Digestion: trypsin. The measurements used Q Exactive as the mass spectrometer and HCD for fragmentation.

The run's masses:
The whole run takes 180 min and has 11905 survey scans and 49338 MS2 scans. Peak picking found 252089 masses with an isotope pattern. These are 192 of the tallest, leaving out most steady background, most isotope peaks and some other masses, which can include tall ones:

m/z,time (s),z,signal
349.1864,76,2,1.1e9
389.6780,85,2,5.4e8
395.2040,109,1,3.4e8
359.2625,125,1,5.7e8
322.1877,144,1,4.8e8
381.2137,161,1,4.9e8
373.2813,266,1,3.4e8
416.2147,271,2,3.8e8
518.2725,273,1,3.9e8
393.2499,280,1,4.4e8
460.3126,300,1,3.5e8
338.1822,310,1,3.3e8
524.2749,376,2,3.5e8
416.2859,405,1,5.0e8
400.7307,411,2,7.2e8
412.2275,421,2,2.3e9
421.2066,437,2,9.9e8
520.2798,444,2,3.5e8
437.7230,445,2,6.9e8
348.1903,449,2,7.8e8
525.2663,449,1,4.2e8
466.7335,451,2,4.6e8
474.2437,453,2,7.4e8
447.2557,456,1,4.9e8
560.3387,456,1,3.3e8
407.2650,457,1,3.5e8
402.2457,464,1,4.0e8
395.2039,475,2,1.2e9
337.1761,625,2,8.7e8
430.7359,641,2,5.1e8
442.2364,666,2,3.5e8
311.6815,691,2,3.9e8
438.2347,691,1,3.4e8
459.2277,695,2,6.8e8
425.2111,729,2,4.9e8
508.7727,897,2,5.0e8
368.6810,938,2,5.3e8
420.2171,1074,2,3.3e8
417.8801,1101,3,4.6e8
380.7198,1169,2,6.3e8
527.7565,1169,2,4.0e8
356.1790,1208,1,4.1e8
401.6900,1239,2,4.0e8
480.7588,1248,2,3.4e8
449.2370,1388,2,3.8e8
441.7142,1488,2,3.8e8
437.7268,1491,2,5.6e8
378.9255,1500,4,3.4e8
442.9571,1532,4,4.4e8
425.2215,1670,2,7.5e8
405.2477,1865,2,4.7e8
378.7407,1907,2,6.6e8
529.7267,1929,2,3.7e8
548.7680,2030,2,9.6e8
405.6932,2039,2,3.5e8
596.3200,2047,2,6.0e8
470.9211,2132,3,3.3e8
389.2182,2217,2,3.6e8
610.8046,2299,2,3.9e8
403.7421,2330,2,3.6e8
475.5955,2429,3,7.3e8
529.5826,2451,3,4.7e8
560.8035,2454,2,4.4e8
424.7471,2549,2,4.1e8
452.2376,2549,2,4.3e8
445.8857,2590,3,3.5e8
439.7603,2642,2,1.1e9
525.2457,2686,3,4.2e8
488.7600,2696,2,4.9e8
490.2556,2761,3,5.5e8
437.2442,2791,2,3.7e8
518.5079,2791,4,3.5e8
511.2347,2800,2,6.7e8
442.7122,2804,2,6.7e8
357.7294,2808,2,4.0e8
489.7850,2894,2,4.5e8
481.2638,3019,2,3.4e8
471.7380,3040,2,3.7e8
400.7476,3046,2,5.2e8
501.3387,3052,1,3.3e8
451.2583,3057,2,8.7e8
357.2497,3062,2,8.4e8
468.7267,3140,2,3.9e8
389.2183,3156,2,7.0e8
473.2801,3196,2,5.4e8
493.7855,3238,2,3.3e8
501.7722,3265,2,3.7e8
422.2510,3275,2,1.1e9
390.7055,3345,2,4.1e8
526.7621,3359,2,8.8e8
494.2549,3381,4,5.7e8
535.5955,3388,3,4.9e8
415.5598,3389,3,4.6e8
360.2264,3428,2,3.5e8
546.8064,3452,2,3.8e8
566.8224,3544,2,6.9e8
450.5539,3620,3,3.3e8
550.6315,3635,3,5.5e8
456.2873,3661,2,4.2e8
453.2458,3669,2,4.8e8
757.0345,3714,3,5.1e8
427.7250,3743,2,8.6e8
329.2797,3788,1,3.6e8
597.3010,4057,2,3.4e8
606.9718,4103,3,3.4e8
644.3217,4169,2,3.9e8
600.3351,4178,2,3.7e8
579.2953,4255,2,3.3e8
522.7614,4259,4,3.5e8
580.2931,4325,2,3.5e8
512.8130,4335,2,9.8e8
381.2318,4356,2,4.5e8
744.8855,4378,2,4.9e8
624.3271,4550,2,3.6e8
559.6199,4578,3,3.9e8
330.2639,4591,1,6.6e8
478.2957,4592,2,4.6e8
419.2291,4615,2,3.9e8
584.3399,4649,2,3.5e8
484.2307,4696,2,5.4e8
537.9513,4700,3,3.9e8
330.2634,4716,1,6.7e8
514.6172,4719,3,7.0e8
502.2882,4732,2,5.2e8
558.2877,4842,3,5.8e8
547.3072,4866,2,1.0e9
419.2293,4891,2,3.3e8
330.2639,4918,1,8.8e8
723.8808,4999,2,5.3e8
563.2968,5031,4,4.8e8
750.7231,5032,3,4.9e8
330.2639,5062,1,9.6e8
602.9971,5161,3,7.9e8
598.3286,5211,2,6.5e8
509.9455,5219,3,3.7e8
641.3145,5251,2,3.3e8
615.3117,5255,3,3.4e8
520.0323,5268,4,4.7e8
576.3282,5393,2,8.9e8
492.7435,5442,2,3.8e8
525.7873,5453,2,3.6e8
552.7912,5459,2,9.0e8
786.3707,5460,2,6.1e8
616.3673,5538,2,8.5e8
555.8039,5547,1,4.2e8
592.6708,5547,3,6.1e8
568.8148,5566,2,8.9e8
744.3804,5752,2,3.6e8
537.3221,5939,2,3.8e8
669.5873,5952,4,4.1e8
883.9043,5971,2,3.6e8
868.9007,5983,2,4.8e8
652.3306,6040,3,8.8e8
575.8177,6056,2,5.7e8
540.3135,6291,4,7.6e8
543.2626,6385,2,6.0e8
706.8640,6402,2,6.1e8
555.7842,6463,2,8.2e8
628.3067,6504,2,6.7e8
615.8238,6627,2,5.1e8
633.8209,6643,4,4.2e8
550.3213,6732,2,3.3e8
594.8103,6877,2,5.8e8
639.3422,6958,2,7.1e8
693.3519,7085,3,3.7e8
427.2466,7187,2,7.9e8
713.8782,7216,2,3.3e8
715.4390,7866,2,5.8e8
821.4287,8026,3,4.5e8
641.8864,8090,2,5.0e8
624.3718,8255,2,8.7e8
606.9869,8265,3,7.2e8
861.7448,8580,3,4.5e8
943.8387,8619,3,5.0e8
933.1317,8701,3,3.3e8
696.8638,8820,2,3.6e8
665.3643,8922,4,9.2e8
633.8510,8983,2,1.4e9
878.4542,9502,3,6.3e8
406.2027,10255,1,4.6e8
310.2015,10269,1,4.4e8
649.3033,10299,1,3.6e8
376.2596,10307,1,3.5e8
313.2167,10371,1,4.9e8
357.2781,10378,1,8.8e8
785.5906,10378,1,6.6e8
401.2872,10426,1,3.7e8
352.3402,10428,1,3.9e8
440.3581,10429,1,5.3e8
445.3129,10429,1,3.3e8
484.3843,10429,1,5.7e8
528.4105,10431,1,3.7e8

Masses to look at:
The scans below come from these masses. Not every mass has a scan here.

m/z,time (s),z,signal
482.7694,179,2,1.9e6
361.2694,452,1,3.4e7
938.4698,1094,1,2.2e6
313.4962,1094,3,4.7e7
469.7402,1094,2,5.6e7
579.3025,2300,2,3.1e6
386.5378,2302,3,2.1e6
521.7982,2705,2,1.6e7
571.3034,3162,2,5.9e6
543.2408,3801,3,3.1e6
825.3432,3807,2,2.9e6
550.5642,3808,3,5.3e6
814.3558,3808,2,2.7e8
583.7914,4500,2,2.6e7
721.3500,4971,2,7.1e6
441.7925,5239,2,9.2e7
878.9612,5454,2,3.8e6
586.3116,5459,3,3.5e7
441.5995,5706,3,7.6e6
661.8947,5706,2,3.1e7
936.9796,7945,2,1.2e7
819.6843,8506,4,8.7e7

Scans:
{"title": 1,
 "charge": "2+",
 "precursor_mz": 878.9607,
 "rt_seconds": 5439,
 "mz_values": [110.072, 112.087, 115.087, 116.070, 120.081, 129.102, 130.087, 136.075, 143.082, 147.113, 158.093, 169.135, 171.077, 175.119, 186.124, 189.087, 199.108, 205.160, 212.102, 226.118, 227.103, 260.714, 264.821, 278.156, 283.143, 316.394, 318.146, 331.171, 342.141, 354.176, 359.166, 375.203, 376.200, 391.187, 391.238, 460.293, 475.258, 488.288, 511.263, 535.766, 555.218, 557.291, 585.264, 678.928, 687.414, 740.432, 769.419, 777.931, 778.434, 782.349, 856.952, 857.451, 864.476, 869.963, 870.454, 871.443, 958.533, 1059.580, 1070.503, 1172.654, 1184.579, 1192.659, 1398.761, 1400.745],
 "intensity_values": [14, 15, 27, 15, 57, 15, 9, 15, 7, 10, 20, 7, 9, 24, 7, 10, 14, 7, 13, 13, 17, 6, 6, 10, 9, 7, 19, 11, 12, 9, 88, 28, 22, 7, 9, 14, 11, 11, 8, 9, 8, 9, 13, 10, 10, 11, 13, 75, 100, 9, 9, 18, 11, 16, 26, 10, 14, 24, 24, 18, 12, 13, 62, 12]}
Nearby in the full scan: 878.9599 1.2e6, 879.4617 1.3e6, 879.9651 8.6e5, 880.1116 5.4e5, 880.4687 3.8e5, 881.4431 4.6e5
Likeliest peptide: SDRPELTAAEIVVSGGR
Assignment confidence: 99%
Peaks accounted for:
175.119 → y1
376.200 → y4
475.258 → y5
687.414 → y7
958.533 → y10
1059.580 → y11
1172.654 → y12
1398.761 → y14
777.931 → y15²⁺
359.166 → b3
585.264 → b5
1070.503 → b10
535.766 → b10²⁺
158.093 → y1-NH3
769.419 → y15-NH3²⁺
342.141 → b3-NH3
331.171 → a3
869.963 → precursor-H2O²⁺
870.454 → precursor-NH3²⁺
115.087 → int. AA-CO
143.082 → int. AA
199.108 → int. PE-CO
227.103 → int. PE
112.087 → immonium R-NH3
778.434 → y15²⁺ iso1

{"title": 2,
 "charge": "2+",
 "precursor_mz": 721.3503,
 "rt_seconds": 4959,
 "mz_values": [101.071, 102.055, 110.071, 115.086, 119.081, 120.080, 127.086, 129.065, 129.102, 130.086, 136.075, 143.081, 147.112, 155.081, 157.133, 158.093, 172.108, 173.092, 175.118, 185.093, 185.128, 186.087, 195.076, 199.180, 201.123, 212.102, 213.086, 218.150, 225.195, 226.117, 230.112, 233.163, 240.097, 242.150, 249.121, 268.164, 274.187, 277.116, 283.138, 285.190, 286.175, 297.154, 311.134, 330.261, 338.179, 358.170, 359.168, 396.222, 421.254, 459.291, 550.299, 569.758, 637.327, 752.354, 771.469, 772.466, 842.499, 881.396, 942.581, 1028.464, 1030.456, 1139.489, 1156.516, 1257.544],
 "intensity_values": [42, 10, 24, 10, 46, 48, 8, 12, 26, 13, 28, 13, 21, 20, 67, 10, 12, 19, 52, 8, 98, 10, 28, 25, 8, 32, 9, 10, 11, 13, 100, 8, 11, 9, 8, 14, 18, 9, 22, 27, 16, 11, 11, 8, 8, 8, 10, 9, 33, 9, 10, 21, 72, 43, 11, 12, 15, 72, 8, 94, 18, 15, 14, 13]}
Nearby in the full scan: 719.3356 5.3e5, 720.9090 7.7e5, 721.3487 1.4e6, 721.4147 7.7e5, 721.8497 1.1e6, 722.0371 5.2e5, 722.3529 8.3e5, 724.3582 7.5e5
Likeliest peptide: LATQFEDSEFVR
Assignment confidence: 99%
Peaks accounted for:
175.118 → y1
274.187 → y2
421.254 → y3
550.299 → y4
637.327 → y5
752.354 → y6
881.396 → y7
1028.464 → y8
1156.516 → y9
185.128 → b2
286.175 → b3
158.093 → y1-NH3
1139.489 → y9-NH3
569.758 → y9-H2O²⁺
268.164 → b3-H2O
396.222 → b4-H2O
157.133 → a2
155.081 → int. AT-H2O
173.092 → int. AT
212.102 → int. TQ-H2O
230.112 → int. TQ
249.121 → int. FE-CO
277.116 → int. FE
101.071 → immonium Q
102.055 → immonium E
120.080 → immonium F

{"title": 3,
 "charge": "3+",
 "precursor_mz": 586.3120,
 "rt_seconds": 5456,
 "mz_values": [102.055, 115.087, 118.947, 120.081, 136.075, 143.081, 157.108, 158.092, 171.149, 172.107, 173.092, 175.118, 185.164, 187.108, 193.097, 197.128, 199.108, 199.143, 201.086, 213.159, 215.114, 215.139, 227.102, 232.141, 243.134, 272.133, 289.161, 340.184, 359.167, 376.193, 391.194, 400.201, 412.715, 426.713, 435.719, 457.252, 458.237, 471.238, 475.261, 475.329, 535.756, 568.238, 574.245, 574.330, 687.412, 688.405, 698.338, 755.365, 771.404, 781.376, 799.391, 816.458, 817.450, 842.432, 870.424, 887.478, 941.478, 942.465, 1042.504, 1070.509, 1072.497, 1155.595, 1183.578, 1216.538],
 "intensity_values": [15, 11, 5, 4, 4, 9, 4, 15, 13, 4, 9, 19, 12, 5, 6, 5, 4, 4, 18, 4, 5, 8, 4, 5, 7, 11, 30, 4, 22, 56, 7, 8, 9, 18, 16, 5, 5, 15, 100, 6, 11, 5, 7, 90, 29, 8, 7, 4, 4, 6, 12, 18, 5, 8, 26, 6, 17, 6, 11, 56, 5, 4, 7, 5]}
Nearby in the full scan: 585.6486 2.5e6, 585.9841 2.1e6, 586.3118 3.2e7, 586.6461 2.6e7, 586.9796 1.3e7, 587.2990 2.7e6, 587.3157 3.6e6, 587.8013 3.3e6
The same neutral mass as scan 1, at another charge and at about the same time. Shared peaks include scan 1's b3, b10, b10²⁺, y1, y4, y5 and y7.
Likeliest peptide: SDRPELTAAEIVVSGGR
Assignment confidence: 99%
Peaks accounted for:
175.118 → y1
232.141 → y2
289.161 → y3
376.193 → y4
475.261 → y5
574.330 → y6
687.412 → y7
816.458 → y8
359.167 → b3
698.338 → b6
799.391 → b7
400.201 → b7²⁺
870.424 → b8
435.719 → b8²⁺
941.478 → b9
471.238 → b9²⁺
1070.509 → b10
535.756 → b10²⁺
1183.578 → b11
157.108 → y1-H2O
158.092 → y1-NH3
215.114 → y2-NH3
272.133 → y3-NH3
457.252 → y5-H2O
458.237 → y5-NH3
568.238 → b5-NH3
781.376 → b7-H2O
391.194 → b7-H2O²⁺
426.713 → b8-H2O²⁺
842.432 → a8
1155.595 → a11
115.087 → int. AA-CO
143.081 → int. AA
171.149 → int. VV-CO
173.092 → int. TA
185.164 → int. IV-CO
187.108 → int. VS
197.128 → int. LT-H2O
199.108 → int. PE-CO
199.143 → int. VV
201.086 → int. AE
213.159 → int. IV
215.139 → int. LT
227.102 → int. PE
243.134 → int. EL
340.184 → int. PEL
102.055 → immonium E

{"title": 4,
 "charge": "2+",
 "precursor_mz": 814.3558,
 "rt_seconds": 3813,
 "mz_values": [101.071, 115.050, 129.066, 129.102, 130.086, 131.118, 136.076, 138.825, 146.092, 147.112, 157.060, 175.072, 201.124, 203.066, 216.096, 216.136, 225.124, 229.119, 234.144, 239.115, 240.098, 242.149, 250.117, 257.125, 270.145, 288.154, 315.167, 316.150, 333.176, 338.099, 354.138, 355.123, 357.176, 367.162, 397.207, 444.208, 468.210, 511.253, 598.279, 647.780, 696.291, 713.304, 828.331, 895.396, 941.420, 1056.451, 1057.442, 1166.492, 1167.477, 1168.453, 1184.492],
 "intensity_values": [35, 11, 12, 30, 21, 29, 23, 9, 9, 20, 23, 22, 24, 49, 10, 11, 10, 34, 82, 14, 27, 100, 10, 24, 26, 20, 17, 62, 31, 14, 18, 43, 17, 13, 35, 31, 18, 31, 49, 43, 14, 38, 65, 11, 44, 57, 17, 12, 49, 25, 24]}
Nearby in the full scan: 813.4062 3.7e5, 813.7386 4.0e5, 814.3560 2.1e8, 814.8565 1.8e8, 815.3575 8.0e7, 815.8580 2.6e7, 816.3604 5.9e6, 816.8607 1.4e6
Likeliest peptide: SDLQQDLDDSNYSK
Assignment confidence: 99%
Peaks accounted for:
147.112 → y1
234.144 → y2
397.207 → y3
511.253 → y4
598.279 → y5
713.304 → y6
828.331 → y7
941.420 → y8
1056.451 → y9
1184.492 → y10
203.066 → b2
316.150 → b3
444.208 → b4
129.102 → y1-H2O
130.086 → y1-NH3
216.136 → y2-H2O
1166.492 → y10-H2O
1167.477 → y10-NH3
647.780 → y11-H2O²⁺
175.072 → a2
288.154 → a3
201.124 → int. DL-CO
229.119 → int. DL
242.149 → int. LQ
257.125 → int. QQ
357.176 → int. DLQ
101.071 → immonium Q
136.076 → immonium Y

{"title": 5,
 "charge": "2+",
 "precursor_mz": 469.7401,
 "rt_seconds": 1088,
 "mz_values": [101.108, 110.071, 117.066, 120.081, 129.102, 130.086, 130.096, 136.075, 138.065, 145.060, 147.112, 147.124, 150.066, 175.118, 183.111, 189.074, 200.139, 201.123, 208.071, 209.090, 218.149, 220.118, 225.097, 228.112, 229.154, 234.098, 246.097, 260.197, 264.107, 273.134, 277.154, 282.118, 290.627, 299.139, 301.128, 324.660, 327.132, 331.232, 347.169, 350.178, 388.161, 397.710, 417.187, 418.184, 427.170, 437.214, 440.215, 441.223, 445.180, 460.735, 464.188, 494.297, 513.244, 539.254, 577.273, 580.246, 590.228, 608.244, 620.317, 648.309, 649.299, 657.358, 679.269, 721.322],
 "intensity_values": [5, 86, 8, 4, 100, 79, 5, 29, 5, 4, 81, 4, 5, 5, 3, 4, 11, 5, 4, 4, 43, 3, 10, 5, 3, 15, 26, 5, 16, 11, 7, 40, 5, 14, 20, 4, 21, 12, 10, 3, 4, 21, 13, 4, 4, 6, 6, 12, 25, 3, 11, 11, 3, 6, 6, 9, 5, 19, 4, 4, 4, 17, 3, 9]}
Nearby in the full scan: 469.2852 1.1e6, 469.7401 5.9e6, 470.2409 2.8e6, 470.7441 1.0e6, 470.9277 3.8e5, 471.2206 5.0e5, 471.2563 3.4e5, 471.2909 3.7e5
Likeliest peptide: GSHYYLAK
Assignment confidence: 99%
Peaks accounted for:
147.112 → y1
218.149 → y2
331.232 → y3
494.297 → y4
657.358 → y5
397.710 → y6²⁺
441.223 → y7²⁺
145.060 → b2
282.118 → b3
445.180 → b4
608.244 → b5
721.322 → b6
129.102 → y1-H2O
130.086 → y1-NH3
200.139 → y2-H2O
201.123 → y2-NH3
264.107 → b3-H2O
427.170 → b4-H2O
590.228 → b5-H2O
117.066 → a2
417.187 → a4
580.246 → a5
460.735 → precursor-H2O²⁺
225.097 → int. SH
273.134 → int. HY-CO
277.154 → int. YL
299.139 → int. YY-CO
301.128 → int. HY
327.132 → int. YY
388.161 → int. SHY
440.215 → int. YYL
464.188 → int. HYY
577.273 → int. HYYL
101.108 → immonium K
110.071 → immonium H
136.075 → immonium Y

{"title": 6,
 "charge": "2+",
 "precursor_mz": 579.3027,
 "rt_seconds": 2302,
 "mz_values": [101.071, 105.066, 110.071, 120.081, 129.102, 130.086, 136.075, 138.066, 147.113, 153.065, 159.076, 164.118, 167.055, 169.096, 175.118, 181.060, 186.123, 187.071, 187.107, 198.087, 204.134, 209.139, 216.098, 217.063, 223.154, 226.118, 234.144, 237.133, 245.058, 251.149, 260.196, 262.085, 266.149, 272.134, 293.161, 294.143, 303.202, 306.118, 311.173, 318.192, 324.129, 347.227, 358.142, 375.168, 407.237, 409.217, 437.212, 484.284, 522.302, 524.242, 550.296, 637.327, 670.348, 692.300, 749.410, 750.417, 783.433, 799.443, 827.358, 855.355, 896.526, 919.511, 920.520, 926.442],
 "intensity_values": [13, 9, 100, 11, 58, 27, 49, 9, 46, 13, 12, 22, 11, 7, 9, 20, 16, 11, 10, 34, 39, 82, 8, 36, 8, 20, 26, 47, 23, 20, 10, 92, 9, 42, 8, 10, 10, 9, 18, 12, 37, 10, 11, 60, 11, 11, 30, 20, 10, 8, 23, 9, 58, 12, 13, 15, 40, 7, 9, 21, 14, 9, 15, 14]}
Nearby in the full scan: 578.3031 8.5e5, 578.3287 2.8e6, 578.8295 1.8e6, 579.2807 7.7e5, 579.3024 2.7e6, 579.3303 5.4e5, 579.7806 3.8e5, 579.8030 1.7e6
Likeliest peptide: M[+15.9949]NLIGEHLSK
Assignment confidence: 99%
Peaks accounted for:
147.113 → y1
234.144 → y2
347.227 → y3
484.284 → y4
670.348 → y6
783.433 → y7
262.085 → b2
375.168 → b3
129.102 → y1-H2O
130.086 → y1-NH3
198.087 → b2-CH4SO
245.058 → b2-NH3
311.173 → b3-CH4SO
358.142 → b3-NH3
306.118 → int. GEH-H2O
324.129 → int. GEH
437.212 → int. IGEH
110.071 → immonium H

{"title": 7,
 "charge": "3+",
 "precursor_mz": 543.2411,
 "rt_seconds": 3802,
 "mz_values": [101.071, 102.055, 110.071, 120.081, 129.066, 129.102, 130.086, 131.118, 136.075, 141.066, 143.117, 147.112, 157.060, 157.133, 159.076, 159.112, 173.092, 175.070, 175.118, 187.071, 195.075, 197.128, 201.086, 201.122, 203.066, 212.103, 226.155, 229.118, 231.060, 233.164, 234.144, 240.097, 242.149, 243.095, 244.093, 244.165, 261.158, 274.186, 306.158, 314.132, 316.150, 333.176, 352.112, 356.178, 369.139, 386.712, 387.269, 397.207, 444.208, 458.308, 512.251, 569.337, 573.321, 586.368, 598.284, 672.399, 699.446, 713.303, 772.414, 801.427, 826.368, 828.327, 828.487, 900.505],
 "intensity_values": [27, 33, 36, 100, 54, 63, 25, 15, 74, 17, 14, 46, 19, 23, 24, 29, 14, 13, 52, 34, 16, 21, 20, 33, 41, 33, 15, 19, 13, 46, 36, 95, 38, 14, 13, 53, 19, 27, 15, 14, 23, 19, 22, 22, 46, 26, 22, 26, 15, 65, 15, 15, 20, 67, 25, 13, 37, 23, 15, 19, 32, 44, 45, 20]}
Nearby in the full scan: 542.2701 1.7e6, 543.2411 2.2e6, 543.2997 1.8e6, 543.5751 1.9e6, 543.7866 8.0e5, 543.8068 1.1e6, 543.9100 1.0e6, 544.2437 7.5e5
Same neutral mass as scan 4, at another charge and at about the same time. Recurring here: that scan's b3, b4, y1, y2, y3, y5, y6 and y7.
Likeliest peptide: SDLQQDLDDSNYSK
Assignment confidence: 99%
Peaks accounted for:
147.112 → y1
234.144 → y2
397.207 → y3
598.284 → y5
713.303 → y6
828.327 → y7
203.066 → b2
316.150 → b3
444.208 → b4
129.102 → y1-H2O
130.086 → y1-NH3
175.070 → a2
101.071 → immonium Q
136.075 → immonium Y

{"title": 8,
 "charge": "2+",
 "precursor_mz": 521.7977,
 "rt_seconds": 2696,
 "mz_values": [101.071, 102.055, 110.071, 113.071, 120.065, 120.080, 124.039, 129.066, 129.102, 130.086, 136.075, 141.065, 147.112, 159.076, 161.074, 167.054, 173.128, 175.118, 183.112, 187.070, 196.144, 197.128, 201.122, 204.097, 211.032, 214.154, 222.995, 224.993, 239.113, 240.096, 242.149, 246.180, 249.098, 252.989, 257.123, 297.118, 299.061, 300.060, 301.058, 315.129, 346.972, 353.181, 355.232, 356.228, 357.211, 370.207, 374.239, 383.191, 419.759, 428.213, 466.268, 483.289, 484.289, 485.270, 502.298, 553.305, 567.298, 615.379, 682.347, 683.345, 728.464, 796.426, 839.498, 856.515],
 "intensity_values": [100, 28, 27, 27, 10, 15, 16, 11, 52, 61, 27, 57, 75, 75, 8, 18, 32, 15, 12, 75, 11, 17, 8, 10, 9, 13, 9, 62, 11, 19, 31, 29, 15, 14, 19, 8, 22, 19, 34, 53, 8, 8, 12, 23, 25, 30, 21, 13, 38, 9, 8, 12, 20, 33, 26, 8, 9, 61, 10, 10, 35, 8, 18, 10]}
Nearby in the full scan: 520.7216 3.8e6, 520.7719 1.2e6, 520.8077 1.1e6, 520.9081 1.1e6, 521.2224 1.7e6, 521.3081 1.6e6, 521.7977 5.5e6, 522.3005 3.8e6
Likeliest peptide: GEQLLQQVK
Assignment confidence: 99%
Peaks accounted for:
147.112 → y1
246.180 → y2
374.239 → y3
502.298 → y4
615.379 → y5
728.464 → y6
856.515 → y7
187.070 → b2
315.129 → b3
428.213 → b4
129.102 → y1-H2O
130.086 → y1-NH3
356.228 → y3-H2O
357.211 → y3-NH3
484.289 → y4-H2O
485.270 → y4-NH3
839.498 → y7-NH3
297.118 → b3-H2O
159.076 → a2
214.154 → int. QL-CO
242.149 → int. QL
257.123 → int. QQ
355.232 → int. QLL
370.207 → int. LQQ
483.289 → int. QLLQ
101.071 → immonium Q
102.055 → immonium E

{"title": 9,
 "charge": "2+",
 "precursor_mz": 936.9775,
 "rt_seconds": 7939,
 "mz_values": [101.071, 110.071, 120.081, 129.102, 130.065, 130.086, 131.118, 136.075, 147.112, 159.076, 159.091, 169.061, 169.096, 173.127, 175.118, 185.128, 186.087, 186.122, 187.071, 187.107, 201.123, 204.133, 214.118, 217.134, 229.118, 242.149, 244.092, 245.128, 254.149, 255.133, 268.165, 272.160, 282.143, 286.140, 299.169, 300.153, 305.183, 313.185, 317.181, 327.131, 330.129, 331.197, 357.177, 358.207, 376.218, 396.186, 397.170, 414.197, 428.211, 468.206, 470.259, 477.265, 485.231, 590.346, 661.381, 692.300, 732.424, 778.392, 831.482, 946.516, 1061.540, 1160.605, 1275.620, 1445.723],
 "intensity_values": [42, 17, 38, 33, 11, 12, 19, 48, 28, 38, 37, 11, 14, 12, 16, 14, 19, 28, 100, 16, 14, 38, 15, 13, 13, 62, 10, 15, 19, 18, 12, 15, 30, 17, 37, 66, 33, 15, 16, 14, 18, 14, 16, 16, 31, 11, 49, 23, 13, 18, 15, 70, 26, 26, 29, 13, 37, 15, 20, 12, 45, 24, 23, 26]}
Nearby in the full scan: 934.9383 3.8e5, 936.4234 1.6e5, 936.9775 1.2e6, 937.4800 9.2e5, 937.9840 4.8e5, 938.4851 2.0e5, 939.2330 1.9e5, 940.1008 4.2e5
Likeliest peptide: DALQGLDVDDVAALTATGK
Assignment confidence: 99%
Peaks accounted for:
147.112 → y1
204.133 → y2
305.183 → y3
376.218 → y4
477.265 → y5
590.346 → y6
661.381 → y7
732.424 → y8
831.482 → y9
946.516 → y10
1061.540 → y11
1160.605 → y12
1275.620 → y13
1445.723 → y15
187.071 → b2
300.153 → b3
428.211 → b4
485.231 → b5
129.102 → y1-H2O
130.086 → y1-NH3
186.122 → y2-H2O
187.107 → y2-NH3
358.207 → y4-H2O
778.392 → y16-H2O²⁺
169.061 → b2-H2O
282.143 → b3-H2O
468.206 → b5-NH3
159.076 → a2
272.160 → a3
185.128 → int. AL
186.087 → int. QG
201.123 → int. LD-CO
229.118 → int. LD
242.149 → int. LQ
286.140 → int. GLD
299.169 → int. LQG
313.185 → int. ALQ
330.129 → int. DVD
357.177 → int. DVAA
414.197 → int. QGLD
101.071 → immonium Q

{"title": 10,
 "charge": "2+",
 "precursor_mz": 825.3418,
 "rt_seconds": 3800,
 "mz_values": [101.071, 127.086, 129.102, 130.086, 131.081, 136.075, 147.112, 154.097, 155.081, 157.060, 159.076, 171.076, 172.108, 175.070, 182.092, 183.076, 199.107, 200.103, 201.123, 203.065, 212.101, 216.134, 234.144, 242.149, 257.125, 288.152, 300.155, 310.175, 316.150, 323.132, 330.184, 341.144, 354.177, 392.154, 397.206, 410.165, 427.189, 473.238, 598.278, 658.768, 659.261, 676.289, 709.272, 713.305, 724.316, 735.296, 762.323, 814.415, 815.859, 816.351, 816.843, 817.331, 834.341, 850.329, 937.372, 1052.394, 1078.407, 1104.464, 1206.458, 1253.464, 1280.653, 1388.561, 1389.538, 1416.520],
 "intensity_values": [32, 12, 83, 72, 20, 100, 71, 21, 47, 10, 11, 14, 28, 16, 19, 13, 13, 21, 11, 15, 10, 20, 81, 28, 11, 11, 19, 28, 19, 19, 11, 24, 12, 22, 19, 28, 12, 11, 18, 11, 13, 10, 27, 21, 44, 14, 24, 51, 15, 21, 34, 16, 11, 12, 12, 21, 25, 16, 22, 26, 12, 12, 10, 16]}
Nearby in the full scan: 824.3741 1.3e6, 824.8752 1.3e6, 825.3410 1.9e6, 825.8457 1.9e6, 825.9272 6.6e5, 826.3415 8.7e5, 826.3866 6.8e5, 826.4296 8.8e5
Compared with scan 7, the neutral mass is about 21.97 Da heavier. Recurring here: scan 7's b2, b3, y1, y2, y3, y5 and y6.
Likeliest peptide: SDLQQDLDDSNYSK plus a sodium ion in place of a proton (+21.982 Da), site not determined
Assignment confidence: 90%
Peaks accounted for:
147.112 → y1
234.144 → y2
397.206 → y3
598.278 → y5
713.305 → y6
724.316 → y12²⁺
203.065 → b2
316.150 → b3
709.272 → b6
937.372 → b8
129.102 → y1-H2O
130.086 → y1-NH3
216.134 → y2-H2O
658.768 → y11-H2O²⁺
659.261 → y11-NH3²⁺
175.070 → a2
288.152 → a3
242.149 → int. LQ
257.125 → int. QQ
101.071 → immonium Q
136.075 → immonium Y

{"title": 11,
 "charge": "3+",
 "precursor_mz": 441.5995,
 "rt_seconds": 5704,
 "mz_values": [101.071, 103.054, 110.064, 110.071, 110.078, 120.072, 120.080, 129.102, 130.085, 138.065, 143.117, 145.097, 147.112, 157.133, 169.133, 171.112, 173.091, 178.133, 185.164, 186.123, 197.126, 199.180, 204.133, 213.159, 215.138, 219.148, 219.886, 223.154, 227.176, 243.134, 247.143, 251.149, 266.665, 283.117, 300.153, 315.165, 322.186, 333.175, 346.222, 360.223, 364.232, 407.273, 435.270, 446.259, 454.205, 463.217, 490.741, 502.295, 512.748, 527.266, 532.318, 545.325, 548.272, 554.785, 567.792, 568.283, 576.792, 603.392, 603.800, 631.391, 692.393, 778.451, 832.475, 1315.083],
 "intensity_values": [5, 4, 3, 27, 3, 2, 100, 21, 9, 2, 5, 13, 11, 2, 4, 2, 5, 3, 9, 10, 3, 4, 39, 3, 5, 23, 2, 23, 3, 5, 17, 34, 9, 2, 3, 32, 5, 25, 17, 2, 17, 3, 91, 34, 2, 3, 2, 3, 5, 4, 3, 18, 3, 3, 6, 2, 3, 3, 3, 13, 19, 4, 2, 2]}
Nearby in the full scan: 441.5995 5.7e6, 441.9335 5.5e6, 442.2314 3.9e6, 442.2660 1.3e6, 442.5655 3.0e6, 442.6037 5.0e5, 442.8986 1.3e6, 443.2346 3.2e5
Likeliest peptide: HLIAPVFVIEGK
Assignment confidence: 99%
Peaks accounted for:
147.112 → y1
204.133 → y2
333.175 → y3
446.259 → y4
545.325 → y5
692.393 → y6
251.149 → b2
364.232 → b3
435.270 → b4
532.318 → b5
266.665 → b5²⁺
631.391 → b6
778.451 → b7
129.102 → y1-H2O
130.085 → y1-NH3
186.123 → y2-H2O
315.165 → y3-H2O
346.222 → b3-H2O
223.154 → a2
407.273 → a4
603.392 → a6
169.133 → int. PV-CO
185.164 → int. VI-CO
197.126 → int. PV
199.180 → int. LI-CO
213.159 → int. VI
215.138 → int. IE-CO
219.148 → int. VF-CO
227.176 → int. LI
243.134 → int. IE
247.143 → int. VF
300.153 → int. IEG
110.071 → immonium H
120.080 → immonium F

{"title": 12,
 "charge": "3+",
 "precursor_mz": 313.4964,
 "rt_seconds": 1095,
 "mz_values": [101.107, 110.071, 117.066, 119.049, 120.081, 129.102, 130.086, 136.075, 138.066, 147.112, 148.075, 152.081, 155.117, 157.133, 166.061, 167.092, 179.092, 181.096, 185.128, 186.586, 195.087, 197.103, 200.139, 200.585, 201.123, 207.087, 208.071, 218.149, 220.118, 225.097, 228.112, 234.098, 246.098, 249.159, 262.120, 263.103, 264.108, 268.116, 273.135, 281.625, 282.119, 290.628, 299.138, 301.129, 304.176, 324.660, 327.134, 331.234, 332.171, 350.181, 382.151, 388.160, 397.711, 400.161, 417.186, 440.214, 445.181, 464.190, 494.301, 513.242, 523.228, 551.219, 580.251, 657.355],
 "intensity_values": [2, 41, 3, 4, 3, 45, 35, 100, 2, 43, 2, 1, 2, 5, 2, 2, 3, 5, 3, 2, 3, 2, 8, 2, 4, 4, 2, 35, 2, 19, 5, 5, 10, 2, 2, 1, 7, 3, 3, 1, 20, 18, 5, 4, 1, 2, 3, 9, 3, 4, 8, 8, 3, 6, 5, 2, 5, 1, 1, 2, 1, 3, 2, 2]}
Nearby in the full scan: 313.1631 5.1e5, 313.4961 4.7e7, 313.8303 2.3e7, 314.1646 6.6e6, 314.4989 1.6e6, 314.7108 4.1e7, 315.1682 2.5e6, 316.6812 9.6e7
The same neutral mass as scan 5, in a different charge state and at about the same time. Shared peaks include scan 5's b3, b4, y1, y2, y3, y4, y5 and y6²⁺.
Likeliest peptide: GSHYYLAK
Assignment confidence: 99%
Peaks accounted for:
147.112 → y1
218.149 → y2
331.234 → y3
494.301 → y4
657.355 → y5
397.711 → y6²⁺
282.119 → b3
445.181 → b4
129.102 → y1-H2O
130.086 → y1-NH3
200.139 → y2-H2O
201.123 → y2-NH3
264.108 → b3-H2O
117.066 → a2
417.186 → a4
157.133 → int. LA-CO
185.128 → int. LA
197.103 → int. SH-CO
207.087 → int. SH-H2O
225.097 → int. SH
273.135 → int. HY-CO
299.138 → int. YY-CO
301.129 → int. HY
327.134 → int. YY
388.160 → int. SHY
440.214 → int. YYL
464.190 → int. HYY
101.107 → immonium K
110.071 → immonium H
136.075 → immonium Y

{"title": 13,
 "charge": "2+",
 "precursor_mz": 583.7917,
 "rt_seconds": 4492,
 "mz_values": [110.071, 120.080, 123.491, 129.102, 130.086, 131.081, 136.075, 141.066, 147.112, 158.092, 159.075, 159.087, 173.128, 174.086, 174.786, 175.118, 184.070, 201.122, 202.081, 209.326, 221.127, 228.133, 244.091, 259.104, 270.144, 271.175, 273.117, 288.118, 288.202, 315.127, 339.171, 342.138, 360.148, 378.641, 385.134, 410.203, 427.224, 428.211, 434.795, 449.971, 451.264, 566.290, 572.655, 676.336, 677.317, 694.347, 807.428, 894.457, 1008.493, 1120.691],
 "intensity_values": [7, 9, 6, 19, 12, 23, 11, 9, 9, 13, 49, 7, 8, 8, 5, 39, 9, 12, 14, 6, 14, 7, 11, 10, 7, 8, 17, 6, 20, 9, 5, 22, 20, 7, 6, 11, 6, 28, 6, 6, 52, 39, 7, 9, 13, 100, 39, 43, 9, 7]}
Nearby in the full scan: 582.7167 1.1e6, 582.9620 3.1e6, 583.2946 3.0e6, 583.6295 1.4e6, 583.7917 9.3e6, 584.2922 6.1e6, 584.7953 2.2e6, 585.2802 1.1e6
Likeliest peptide: TGNSIQDYLR
Assignment confidence: 99%
Peaks accounted for:
175.118 → y1
288.202 → y2
451.264 → y3
566.290 → y4
694.347 → y5
807.428 → y6
894.457 → y7
159.075 → b2
273.117 → b3
360.148 → b4
158.092 → y1-NH3
271.175 → y2-NH3
676.336 → y5-H2O
677.317 → y5-NH3
141.066 → b2-H2O
342.138 → b4-H2O
131.081 → a2
173.128 → int. SI-CO
174.086 → int. NS-CO
184.070 → int. NS-H2O
201.122 → int. SI
202.081 → int. NS
244.091 → int. QD
259.104 → int. GNS
136.075 → immonium Y

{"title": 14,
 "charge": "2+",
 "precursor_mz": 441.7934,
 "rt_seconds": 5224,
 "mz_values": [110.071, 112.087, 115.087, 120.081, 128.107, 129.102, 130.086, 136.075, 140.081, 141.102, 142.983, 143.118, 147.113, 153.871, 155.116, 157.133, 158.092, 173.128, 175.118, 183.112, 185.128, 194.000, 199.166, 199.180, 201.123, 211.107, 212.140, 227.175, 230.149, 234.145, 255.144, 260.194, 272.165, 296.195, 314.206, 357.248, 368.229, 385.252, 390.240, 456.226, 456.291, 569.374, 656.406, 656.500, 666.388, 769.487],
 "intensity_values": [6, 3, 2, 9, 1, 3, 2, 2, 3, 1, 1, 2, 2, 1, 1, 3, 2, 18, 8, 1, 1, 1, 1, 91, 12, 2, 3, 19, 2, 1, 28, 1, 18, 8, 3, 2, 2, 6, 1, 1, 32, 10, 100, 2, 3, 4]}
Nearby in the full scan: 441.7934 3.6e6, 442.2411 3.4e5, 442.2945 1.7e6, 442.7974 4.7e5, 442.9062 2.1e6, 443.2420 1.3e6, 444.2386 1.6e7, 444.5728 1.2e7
Likeliest peptide: LISIAIPR
Assignment confidence: 99%
Peaks accounted for:
175.118 → y1
385.252 → y3
456.291 → y4
569.374 → y5
656.406 → y6
769.487 → y7
227.175 → b2
314.206 → b3
158.092 → y1-NH3
255.144 → y2-NH3
368.229 → y3-NH3
296.195 → b3-H2O
199.180 → a2
157.133 → int. IA-CO
173.128 → int. IS-CO
183.112 → int. IS-H2O
185.128 → int. IA
201.123 → int. IS
112.087 → immonium R-NH3

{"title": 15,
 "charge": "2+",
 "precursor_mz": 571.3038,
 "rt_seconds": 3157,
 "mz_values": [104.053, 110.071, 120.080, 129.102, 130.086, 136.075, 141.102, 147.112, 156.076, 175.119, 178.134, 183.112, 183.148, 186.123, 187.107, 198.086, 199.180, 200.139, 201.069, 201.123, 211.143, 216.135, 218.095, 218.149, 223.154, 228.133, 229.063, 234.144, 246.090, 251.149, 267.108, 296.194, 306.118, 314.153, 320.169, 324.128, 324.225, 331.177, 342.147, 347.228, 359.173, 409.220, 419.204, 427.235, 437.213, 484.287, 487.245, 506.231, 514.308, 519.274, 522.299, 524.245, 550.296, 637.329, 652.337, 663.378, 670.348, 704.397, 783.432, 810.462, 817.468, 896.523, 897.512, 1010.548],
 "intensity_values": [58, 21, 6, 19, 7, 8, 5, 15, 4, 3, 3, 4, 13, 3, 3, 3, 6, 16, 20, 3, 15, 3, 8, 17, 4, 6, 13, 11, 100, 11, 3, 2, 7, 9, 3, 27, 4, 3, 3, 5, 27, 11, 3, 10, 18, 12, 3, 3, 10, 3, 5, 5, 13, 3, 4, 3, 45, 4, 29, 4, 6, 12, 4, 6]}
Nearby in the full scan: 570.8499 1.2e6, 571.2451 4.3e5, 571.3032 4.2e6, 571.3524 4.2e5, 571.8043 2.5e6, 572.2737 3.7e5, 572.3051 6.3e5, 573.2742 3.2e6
Relative to scan 6, this peptide measures about 16.00 Da lighter. Recurring here: that scan's y1, y2, y3, y4, y6 and y7. Shifted by that mass: that scan's b2 to 246.090, b3 to 359.173.
Likeliest peptide: MNLIGEHLSK
Assignment confidence: 99%
Peaks accounted for:
147.112 → y1
234.144 → y2
347.228 → y3
484.287 → y4
670.348 → y6
783.432 → y7
896.523 → y8
246.090 → b2
359.173 → b3
129.102 → y1-H2O
130.086 → y1-NH3
216.135 → y2-H2O
652.337 → y6-H2O
229.063 → b2-NH3
342.147 → b3-NH3
218.095 → a2
331.177 → a3
183.112 → int. LS-H2O
200.139 → int. NL-CO
201.123 → int. LS
223.154 → int. HL-CO
228.133 → int. NL
251.149 → int. HL
267.108 → int. EH
306.118 → int. GEH-H2O
324.128 → int. GEH
437.213 → int. IGEH
104.053 → immonium M
110.071 → immonium H

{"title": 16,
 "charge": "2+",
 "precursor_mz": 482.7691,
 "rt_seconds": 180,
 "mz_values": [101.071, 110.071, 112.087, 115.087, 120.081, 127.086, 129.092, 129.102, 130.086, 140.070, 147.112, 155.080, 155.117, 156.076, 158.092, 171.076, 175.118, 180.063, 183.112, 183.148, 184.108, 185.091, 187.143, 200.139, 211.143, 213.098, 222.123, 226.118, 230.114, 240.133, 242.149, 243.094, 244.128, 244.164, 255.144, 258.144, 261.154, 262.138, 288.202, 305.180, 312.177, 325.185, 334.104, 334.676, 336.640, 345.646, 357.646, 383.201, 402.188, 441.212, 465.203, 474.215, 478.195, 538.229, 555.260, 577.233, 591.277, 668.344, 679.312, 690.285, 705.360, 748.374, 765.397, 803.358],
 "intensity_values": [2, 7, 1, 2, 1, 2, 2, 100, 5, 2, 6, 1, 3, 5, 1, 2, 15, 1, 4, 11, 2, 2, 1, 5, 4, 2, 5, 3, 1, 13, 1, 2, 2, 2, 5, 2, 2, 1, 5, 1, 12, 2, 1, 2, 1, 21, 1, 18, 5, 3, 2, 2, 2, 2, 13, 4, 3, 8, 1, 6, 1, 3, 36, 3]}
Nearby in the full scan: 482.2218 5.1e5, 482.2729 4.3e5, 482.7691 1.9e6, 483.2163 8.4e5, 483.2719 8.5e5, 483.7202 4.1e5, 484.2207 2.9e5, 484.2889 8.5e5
Likeliest peptide: unknown

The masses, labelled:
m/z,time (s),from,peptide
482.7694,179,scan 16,unknown
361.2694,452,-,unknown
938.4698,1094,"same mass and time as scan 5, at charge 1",GSHYYLAK
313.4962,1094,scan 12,GSHYYLAK
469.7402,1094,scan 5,GSHYYLAK
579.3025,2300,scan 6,M[+15.9949]NLIGEHLSK
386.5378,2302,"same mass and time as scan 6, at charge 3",M[+15.9949]NLIGEHLSK
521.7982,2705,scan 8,GEQLLQQVK
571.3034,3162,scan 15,MNLIGEHLSK
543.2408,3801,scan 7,SDLQQDLDDSNYSK
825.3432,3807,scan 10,"SDLQQDLDDSNYSK plus a sodium ion in place of a proton (+21.982 Da), site not determined"
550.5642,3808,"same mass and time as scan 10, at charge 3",SDLQQDLDDSNYSK with a sodium ion in place of a proton (+21.982 Da) (unlocalised)
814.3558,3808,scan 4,SDLQQDLDDSNYSK
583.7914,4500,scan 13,TGNSIQDYLR
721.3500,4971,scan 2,LATQFEDSEFVR
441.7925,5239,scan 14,LISIAIPR
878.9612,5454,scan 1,SDRPELTAAEIVVSGGR
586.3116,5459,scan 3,SDRPELTAAEIVVSGGR
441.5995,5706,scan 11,HLIAPVFVIEGK
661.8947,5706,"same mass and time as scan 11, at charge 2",HLIAPVFVIEGK
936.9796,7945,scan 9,DALQGLDVDDVAALTATGK
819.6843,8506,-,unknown